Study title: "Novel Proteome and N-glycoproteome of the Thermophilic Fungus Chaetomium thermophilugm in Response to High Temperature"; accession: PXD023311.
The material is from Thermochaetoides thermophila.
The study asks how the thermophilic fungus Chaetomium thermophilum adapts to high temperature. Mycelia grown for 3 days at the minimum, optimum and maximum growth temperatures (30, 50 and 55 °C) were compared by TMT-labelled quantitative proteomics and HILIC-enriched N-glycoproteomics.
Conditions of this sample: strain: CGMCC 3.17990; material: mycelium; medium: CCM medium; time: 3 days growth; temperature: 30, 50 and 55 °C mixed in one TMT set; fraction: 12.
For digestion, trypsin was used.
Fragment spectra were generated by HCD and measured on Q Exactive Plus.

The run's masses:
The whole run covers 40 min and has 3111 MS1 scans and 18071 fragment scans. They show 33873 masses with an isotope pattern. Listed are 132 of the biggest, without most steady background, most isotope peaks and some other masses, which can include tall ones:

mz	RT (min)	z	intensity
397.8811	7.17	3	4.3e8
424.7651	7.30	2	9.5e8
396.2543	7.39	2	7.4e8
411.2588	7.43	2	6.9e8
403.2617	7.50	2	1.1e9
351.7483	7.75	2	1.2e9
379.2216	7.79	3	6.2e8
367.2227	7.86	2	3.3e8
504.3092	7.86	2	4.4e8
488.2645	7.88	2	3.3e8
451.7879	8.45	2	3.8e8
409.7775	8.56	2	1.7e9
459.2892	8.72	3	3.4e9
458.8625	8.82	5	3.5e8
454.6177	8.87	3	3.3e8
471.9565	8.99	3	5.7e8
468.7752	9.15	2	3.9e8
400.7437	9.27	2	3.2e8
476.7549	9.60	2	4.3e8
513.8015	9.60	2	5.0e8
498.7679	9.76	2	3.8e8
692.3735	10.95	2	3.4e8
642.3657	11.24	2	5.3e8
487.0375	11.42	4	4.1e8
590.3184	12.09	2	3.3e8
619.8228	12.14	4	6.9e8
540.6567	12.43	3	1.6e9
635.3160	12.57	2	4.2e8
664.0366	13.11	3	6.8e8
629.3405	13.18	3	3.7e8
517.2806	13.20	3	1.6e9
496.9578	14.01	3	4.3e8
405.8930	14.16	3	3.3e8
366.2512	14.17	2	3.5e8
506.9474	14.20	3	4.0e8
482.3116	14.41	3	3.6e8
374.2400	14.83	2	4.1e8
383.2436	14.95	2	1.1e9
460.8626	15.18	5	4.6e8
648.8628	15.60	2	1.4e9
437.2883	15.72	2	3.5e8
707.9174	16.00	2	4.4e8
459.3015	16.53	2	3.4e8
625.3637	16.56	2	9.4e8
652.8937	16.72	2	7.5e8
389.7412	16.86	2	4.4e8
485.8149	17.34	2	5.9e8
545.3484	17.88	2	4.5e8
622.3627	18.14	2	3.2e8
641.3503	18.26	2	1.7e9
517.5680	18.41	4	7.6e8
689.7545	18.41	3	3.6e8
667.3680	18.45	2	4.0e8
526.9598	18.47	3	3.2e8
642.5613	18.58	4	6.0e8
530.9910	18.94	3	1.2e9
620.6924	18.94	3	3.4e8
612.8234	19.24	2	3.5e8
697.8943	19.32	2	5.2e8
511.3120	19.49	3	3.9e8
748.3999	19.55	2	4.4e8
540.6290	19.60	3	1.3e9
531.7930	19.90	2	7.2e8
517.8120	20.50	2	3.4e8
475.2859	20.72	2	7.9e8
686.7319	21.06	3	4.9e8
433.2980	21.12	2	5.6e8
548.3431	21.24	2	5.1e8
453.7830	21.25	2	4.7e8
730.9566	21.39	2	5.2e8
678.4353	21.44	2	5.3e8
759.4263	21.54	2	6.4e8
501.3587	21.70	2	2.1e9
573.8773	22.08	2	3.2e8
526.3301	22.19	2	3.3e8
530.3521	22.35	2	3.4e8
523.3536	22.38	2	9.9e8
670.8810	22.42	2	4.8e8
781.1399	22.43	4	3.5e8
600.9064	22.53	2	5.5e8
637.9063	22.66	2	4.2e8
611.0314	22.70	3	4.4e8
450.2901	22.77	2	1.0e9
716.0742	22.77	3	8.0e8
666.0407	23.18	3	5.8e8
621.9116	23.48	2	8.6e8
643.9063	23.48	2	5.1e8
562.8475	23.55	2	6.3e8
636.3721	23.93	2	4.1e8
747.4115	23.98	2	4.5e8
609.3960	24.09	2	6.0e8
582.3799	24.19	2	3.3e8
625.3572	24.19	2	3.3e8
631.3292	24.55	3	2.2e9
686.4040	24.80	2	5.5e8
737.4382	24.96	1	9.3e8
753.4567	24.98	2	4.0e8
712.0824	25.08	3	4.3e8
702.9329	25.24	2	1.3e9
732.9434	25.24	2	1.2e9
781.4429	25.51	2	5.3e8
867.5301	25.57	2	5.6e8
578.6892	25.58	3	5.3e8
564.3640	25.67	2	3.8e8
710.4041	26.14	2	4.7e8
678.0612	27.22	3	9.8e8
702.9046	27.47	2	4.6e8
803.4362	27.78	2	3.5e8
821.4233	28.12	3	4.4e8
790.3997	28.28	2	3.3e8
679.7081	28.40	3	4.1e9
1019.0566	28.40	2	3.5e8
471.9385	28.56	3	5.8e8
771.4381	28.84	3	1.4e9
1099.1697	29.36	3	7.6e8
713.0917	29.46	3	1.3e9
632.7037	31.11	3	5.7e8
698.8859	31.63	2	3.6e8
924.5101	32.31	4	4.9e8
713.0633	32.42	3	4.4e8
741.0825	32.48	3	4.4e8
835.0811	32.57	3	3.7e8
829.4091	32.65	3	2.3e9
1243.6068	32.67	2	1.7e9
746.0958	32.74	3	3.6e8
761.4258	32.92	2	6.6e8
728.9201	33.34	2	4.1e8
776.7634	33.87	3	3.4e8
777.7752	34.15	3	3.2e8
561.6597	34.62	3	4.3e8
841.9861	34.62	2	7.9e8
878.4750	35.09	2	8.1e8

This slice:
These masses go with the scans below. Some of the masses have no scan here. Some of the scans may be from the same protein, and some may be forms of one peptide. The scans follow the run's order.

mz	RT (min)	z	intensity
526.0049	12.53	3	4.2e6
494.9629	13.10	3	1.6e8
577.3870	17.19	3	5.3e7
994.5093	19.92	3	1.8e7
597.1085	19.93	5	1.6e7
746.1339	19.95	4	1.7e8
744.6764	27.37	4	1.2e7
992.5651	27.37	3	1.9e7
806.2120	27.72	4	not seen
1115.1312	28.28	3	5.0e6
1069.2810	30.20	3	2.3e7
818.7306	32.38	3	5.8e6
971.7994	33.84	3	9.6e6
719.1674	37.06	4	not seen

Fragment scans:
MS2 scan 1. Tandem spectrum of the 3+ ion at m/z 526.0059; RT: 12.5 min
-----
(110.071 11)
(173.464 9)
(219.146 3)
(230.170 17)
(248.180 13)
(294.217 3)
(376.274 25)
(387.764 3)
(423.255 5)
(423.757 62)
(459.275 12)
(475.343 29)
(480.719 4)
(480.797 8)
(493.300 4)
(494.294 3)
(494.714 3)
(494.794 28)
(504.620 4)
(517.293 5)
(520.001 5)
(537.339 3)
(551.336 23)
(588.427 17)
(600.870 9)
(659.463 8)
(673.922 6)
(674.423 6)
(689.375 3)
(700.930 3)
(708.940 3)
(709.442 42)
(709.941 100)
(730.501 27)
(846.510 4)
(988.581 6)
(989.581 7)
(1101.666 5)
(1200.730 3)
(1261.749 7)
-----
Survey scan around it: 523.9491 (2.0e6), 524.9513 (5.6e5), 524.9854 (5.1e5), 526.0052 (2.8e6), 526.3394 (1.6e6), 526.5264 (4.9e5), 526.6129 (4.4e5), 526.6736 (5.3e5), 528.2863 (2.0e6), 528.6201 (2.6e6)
Match: (tmt)-K(tmt)SGDAAIVK(tmt)
Estimated confidence: 0.99
Assigned peaks:
* 230.170 = whole tag
* 294.217 = b1++
* 376.274 = y1
* 423.757 = b4++
* 459.275 = b5++
* 475.343 = y2
* 494.794 = b6++
* 520.001 = parent-H2O+++
* 551.336 = b7++
* 588.427 = y3
* 600.870 = b8++
* 659.463 = y4
* 730.501 = y5
* 846.510 = b4
* 988.581 = b6
* 989.581 = y8
* 1101.666 = b7
* 1200.730 = b8

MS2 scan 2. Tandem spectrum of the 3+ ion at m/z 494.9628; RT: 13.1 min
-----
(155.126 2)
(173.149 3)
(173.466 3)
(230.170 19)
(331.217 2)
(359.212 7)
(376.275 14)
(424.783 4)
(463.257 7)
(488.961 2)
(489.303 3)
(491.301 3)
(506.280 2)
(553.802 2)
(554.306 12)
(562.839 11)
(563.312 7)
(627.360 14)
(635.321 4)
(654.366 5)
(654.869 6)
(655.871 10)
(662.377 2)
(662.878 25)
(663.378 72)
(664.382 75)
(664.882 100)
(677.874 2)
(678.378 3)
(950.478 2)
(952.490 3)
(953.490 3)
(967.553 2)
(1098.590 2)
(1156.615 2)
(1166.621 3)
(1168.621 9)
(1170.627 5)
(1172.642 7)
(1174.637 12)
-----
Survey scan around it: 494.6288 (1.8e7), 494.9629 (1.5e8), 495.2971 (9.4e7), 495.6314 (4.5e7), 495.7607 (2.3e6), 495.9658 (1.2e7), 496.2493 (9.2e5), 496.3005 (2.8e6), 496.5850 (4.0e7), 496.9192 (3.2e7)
Match: none found

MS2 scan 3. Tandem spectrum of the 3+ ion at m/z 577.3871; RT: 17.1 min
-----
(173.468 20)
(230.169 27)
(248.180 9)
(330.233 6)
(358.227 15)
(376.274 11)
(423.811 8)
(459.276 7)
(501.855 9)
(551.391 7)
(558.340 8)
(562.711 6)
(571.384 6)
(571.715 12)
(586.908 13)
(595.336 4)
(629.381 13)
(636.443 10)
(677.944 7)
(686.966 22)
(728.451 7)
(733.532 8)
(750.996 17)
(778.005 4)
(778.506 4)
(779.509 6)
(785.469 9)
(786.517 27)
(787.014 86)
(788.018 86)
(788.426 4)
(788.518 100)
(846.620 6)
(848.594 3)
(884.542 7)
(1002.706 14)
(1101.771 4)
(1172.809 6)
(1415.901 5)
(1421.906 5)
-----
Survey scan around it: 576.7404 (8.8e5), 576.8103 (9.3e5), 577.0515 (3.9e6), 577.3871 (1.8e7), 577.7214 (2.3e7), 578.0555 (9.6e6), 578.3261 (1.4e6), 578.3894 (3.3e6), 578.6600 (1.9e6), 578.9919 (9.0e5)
Match: (tmt)-QTVAVGVIK(tmt)K(tmt)
Estimated confidence: 0.99
Assigned peaks:
* 230.169 = whole tag
* 330.233 = a1
* 358.227 = b1
* 376.274 = y1
* 423.811 = y3++
* 459.276 = b2
* 501.855 = y5++
* 551.391 = y6++
* 558.340 = b3
* 571.384 = parent-H2O+++
* 571.715 = parent-NH3+++
* 586.908 = y7++
* 629.381 = b4
* 636.443 = y8++
* 677.944 = b9++
* 686.966 = y9++
* 728.451 = b5
* 733.532 = y2
* 785.469 = b6
* 846.620 = y3
* 884.542 = b7
* 1002.706 = y5
* 1101.771 = y6
* 1172.809 = y7

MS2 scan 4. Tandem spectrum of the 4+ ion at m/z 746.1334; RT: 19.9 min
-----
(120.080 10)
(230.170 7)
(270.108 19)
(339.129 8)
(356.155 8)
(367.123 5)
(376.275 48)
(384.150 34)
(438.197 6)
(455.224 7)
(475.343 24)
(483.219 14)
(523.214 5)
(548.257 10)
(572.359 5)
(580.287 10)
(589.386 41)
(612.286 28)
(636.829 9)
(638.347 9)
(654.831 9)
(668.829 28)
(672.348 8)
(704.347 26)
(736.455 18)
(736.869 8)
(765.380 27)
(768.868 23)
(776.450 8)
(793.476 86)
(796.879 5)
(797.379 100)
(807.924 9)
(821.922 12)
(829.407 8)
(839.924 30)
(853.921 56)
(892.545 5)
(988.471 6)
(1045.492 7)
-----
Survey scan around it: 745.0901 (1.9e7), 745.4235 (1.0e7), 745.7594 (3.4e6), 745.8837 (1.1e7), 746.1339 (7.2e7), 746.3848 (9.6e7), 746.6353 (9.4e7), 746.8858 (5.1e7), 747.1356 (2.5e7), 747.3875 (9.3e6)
Match: (tmt)-SVEM(ox)HHEQLAEGLPGDNVGFNVK(tmt)
Estimated confidence: 0.99
Assigned peaks:
* 120.080 = Imm-F
* 230.170 = whole tag
* 270.108 = internal PGD
* 376.275 = y1
* 384.150 = internal PGDN
* 475.343 = y2
* 483.219 = internal PGDNV
* 548.257 = b7++
* 572.359 = y3-NH3
* 589.386 = y3
* 612.286 = b8++
* 638.347 = y10++
* 668.829 = b9++
* 704.347 = b10++
* 736.455 = y4
* 768.868 = b11++
* 776.450 = y5-NH3
* 793.476 = y5
* 797.379 = b12++
* 829.407 = b5
* 853.921 = b13++
* 892.545 = y6
* 988.471 = b16++
* 1045.492 = b17++

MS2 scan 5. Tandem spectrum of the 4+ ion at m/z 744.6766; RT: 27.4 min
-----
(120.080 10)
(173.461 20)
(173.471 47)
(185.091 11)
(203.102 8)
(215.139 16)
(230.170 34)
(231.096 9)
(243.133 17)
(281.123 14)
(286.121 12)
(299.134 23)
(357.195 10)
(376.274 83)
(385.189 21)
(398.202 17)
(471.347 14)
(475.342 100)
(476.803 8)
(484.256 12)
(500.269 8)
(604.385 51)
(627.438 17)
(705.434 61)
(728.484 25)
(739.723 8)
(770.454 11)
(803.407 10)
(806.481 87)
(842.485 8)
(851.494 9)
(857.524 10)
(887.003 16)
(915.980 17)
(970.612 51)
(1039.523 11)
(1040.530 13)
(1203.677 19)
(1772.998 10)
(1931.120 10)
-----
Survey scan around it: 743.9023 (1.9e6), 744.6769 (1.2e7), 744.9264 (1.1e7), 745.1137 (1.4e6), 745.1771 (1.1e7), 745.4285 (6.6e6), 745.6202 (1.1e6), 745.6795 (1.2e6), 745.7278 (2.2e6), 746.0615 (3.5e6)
Match: IETGVLK(tmt)PGMVVTFAPSNVTTEVK(tmt)
Estimated confidence: 0.90
Assigned peaks:
* 120.080 = Imm-F
* 185.091 = internal PS
* 203.102 = internal TT
* 215.139 = a2
* 230.170 = whole tag
* 231.096 = internal ET
* 243.133 = b2
* 281.123 = internal PSN-H2O
* 286.121 = internal PGM
* 299.134 = internal PSN
* 376.274 = y1
* 385.189 = internal PGMV
* 398.202 = internal PSNV
* 471.347 = internal LK(tmt)
* 475.342 = y2
* 476.803 = b7-H2O++
* 484.256 = internal PGMVV
* 500.269 = b5
* 604.385 = y3
* 627.438 = internal GVLK(tmt)
* 705.434 = y4
* 806.481 = y5
* 842.485 = b14-H2O++
* 851.494 = b14++
* 887.003 = b15++
* 970.612 = b7
* 1203.677 = y9
* 1772.998 = b15

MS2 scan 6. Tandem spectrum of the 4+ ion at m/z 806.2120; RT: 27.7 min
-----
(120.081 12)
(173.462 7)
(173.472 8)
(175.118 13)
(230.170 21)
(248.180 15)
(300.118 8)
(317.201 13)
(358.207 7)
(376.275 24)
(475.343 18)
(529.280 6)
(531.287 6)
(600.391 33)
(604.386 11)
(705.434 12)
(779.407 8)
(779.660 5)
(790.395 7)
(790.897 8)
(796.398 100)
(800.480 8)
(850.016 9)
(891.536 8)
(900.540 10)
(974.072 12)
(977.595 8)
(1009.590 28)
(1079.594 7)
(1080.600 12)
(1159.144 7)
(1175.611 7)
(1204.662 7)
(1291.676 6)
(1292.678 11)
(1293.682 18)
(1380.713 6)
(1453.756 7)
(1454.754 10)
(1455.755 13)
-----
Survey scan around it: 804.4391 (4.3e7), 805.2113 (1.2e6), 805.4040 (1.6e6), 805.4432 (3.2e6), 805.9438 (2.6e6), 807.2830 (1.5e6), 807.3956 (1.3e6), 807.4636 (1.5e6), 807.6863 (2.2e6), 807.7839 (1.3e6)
Relative to scan 5, the neutral mass is about 246.14 Da heavier. Recurring here: scan 5's y1, y2, y3 and y4.
Match: (tmt)-IETGVLK(tmt)PGM(ox)VVTFAPSN(deam)VTTEVK(tmt)
Estimated confidence: 0.85
Assigned peaks:
* 120.081 = Imm-F
* 230.170 = whole tag
* 300.118 = internal PSN(deam)
* 376.275 = y1
* 475.343 = y2
* 600.391 = b7++
* 604.386 = y3
* 705.434 = y4
* 800.480 = b11++
* 850.016 = b12++
* 891.536 = b13-H2O++
* 900.540 = b13++
* 974.072 = b14++
* 1009.590 = b15++
* 1159.144 = b18++
* 1204.662 = y9

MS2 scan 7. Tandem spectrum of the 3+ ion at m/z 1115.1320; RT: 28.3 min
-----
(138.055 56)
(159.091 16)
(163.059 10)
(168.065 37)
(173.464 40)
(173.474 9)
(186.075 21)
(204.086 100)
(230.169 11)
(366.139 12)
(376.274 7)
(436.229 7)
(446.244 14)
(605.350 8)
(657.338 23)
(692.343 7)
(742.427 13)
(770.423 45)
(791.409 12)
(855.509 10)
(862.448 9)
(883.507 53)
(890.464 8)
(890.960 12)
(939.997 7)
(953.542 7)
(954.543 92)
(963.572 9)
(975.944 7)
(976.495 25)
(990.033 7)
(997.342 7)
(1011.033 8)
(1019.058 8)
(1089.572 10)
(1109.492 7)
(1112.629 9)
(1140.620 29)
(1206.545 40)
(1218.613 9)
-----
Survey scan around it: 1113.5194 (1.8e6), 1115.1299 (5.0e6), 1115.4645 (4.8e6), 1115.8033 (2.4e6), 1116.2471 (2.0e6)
Match: not identified

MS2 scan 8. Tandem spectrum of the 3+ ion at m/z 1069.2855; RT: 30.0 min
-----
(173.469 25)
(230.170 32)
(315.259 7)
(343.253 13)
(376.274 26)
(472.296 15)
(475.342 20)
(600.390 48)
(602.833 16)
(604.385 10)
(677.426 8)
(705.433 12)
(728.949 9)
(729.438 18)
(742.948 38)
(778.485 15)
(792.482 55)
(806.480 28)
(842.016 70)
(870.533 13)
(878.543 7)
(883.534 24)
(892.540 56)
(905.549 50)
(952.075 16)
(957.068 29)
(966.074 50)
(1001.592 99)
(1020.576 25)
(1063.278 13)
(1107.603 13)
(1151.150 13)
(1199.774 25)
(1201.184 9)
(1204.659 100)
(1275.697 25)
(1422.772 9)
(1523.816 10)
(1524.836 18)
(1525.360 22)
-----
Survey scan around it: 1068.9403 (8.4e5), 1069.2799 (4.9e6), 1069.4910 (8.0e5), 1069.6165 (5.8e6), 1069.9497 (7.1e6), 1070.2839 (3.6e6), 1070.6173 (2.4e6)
Relative to scan 6, this peptide measures about 15.98 Da lighter. Recurring here: scan 6's b7++, y1, y2, y3, y4 and y9. Shifted by that mass, divided by the ion's charge: scan 6's b11++ to 792.482, b12++ to 842.016, b13++ to 892.540, b14++ to 966.074, b15++ to 1001.592.
Match: (tmt)-IETGVLK(tmt)PGMVVTFAPSN(deam)VTTEVK(tmt)
Estimated confidence: 0.99
Assigned peaks:
* 230.170 = whole tag
* 315.259 = a1
* 343.253 = b1
* 376.274 = y1
* 472.296 = b2
* 475.342 = y2
* 600.390 = b7++
* 602.833 = y9++
* 604.385 = y3
* 677.426 = b9++
* 705.433 = y4
* 729.438 = b5
* 742.948 = b10++
* 792.482 = b11++
* 806.480 = y5
* 842.016 = b12++
* 883.534 = b13-H2O++
* 892.540 = b13++
* 905.549 = y6
* 957.068 = b14-H2O++
* 966.074 = b14++
* 1001.592 = b15++
* 1020.576 = y7
* 1063.278 = parent-H2O+++
* 1107.603 = y8
* 1151.150 = b18++
* 1199.774 = b7
* 1204.659 = y9
* 1275.697 = y10
* 1422.772 = y11
* 1523.816 = y12

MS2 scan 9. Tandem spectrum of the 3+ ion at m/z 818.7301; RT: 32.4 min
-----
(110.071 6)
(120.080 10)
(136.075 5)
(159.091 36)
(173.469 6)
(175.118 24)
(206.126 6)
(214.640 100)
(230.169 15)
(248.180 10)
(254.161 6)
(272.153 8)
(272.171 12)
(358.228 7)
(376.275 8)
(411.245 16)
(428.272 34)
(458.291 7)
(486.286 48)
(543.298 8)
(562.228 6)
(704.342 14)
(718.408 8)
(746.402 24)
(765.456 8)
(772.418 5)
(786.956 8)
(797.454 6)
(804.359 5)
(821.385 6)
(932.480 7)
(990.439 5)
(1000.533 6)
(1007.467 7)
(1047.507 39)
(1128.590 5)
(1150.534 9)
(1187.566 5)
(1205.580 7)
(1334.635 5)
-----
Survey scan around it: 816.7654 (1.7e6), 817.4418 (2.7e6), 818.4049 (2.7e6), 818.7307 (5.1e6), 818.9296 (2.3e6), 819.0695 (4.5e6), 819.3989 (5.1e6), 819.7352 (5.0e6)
Match: (tmt)-GAQPYWDWTLWYDDPRR
Estimated confidence: 0.99
Assigned peaks:
* 136.075 = Imm-Y
* 159.091 = Imm-W
* 175.118 = y1
* 206.126 = y3-NH3++
* 214.640 = y3++
* 230.169 = whole tag
* 254.161 = internal PR
* 272.153 = y4++
* 358.228 = b2
* 411.245 = y3-NH3
* 428.272 = y3
* 458.291 = a3
* 486.286 = b3
* 543.298 = y4
* 562.228 = internal PYWD
* 704.342 = y10++
* 718.408 = a5
* 746.402 = b5
* 804.359 = y6-NH3
* 821.385 = y6
* 932.480 = b6
* 990.439 = y7-NH3
* 1007.467 = y7
* 1047.507 = b7
* 1334.635 = b9

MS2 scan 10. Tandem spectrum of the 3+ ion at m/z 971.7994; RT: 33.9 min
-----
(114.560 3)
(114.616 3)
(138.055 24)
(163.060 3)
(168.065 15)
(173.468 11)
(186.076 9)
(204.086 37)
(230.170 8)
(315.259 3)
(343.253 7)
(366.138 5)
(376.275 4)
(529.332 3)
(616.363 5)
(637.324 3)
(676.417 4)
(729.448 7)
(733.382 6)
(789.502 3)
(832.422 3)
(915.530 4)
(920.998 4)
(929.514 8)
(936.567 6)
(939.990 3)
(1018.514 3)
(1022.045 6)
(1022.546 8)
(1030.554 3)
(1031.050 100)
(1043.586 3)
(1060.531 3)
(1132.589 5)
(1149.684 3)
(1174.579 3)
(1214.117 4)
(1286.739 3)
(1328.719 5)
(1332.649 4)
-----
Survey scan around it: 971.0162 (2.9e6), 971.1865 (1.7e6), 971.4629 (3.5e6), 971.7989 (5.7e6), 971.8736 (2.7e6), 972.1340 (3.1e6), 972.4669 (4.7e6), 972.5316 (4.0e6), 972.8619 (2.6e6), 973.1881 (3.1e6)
Match: (tmt)-LWSIWQGLDIQN(HexNAc2Hex4)R selected as M+1
Estimated confidence: 0.90
Assigned peaks:
* 138.055 = oxonium HexNAc fragment
* 168.065 = oxonium HexNAc-2H2O
* 186.076 = oxonium HexNAc-H2O
* 204.086 = oxonium HexNAc
* 230.170 = whole tag
* 315.259 = a1
* 343.253 = b1
* 366.138 = oxonium HexHexNAc
* 529.332 = b2
* 616.363 = b3
* 729.448 = b4
* 915.530 = b5
* 929.514 = Y0++
* 1031.050 = Y1++
* 1043.586 = b6
* 1132.589 = Y2++
* 1328.719 = b9

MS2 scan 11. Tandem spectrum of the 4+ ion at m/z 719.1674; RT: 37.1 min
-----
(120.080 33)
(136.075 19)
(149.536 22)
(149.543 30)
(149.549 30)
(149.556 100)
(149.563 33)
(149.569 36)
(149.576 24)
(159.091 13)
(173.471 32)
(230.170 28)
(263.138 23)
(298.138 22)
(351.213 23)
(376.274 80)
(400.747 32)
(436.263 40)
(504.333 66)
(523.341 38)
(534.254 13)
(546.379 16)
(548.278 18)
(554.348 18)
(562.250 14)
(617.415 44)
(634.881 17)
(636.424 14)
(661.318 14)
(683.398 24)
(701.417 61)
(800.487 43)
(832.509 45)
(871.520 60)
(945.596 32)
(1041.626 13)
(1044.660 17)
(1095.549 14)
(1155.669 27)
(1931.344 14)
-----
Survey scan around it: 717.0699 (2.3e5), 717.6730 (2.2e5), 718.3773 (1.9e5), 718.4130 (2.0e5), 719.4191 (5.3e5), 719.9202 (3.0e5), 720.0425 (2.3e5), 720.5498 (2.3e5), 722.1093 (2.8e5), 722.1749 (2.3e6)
Match: (tmt)-NPIFVALGNIPAETYVLNTLQK(tmt)
Estimated confidence: 0.99
Assigned peaks:
* 120.080 = Imm-F
* 136.075 = Imm-Y
* 230.170 = whole tag
* 263.138 = internal YV
* 298.138 = internal PAE
* 376.274 = y1
* 504.333 = y2
* 554.348 = b3
* 562.250 = internal PAETY
* 617.415 = y3
* 661.318 = internal PAETYV
* 701.417 = b4
* 800.487 = b5
* 832.509 = y5
* 871.520 = b6
* 945.596 = y6
* 1041.626 = b8
* 1044.660 = y7
* 1155.669 = b9

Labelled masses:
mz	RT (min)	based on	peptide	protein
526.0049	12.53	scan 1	(tmt)-K(tmt)SGDAAIVK(tmt)	Elongation factor 1-alpha (G0S136)
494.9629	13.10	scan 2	unassigned	-
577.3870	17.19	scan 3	(tmt)-QTVAVGVIK(tmt)K(tmt)	Elongation factor 1-alpha (G0S136)
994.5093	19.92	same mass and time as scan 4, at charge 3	(tmt)-SVEM(ox)HHEQLAEGLPGDNVGFNVK(tmt)	Elongation factor 1-alpha (G0S136)
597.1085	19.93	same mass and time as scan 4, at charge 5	(tmt)-SVEM(ox)HHEQLAEGLPGDNVGFNVK(tmt)	Elongation factor 1-alpha (G0S136)
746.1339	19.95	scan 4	(tmt)-SVEM(ox)HHEQLAEGLPGDNVGFNVK(tmt)	Elongation factor 1-alpha (G0S136)
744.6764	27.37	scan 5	IETGVLK(tmt)PGMVVTFAPSNVTTEVK(tmt)	Elongation factor 1-alpha (G0S136)
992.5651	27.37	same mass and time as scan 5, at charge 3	IETGVLK(tmt)PGMVVTFAPSNVTTEVK(tmt)	Elongation factor 1-alpha (G0S136)
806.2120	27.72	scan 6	(tmt)-IETGVLK(tmt)PGM(ox)VVTFAPSN(deam)VTTEVK(tmt)	Elongation factor 1-alpha (G0S136)
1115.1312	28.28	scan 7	unassigned	-
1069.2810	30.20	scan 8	(tmt)-IETGVLK(tmt)PGMVVTFAPSN(deam)VTTEVK(tmt)	Elongation factor 1-alpha (G0S136)
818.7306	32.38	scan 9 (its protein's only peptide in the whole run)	(tmt)-GAQPYWDWTLWYDDPRR	Tyrosinase copper-binding domain-containing protein (G0S9S6) (rests on one peptide)
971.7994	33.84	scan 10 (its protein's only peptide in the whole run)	(tmt)-LWSIWQGLDIQN(HexNAc2Hex4)R selected as M+1	Tyrosinase copper-binding domain-containing protein (G0S9S6) (rests on one peptide)
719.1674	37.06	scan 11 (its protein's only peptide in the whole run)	(tmt)-NPIFVALGNIPAETYVLNTLQK(tmt)	Small-subunit processome Utp12 domain-containing protein (G0RZL9) (rests on one peptide)

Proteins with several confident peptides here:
- Scans 1, 3, 4, 5, 6 and 8: 4 peptides of Elongation factor 1-alpha (CTHT_0012210, G0S136, Chaetomium thermophilum). These scans cover residues 266-312, 394-402 and 430-439 of its 460 residues.
- Scans 9 and 10: 2 peptides of Tyrosinase copper-binding domain-containing protein (CTHT_0047000, G0S9S6, Chaetomium thermophilum). These scans cover residues 158-174 and 328-340 of its 392 residues.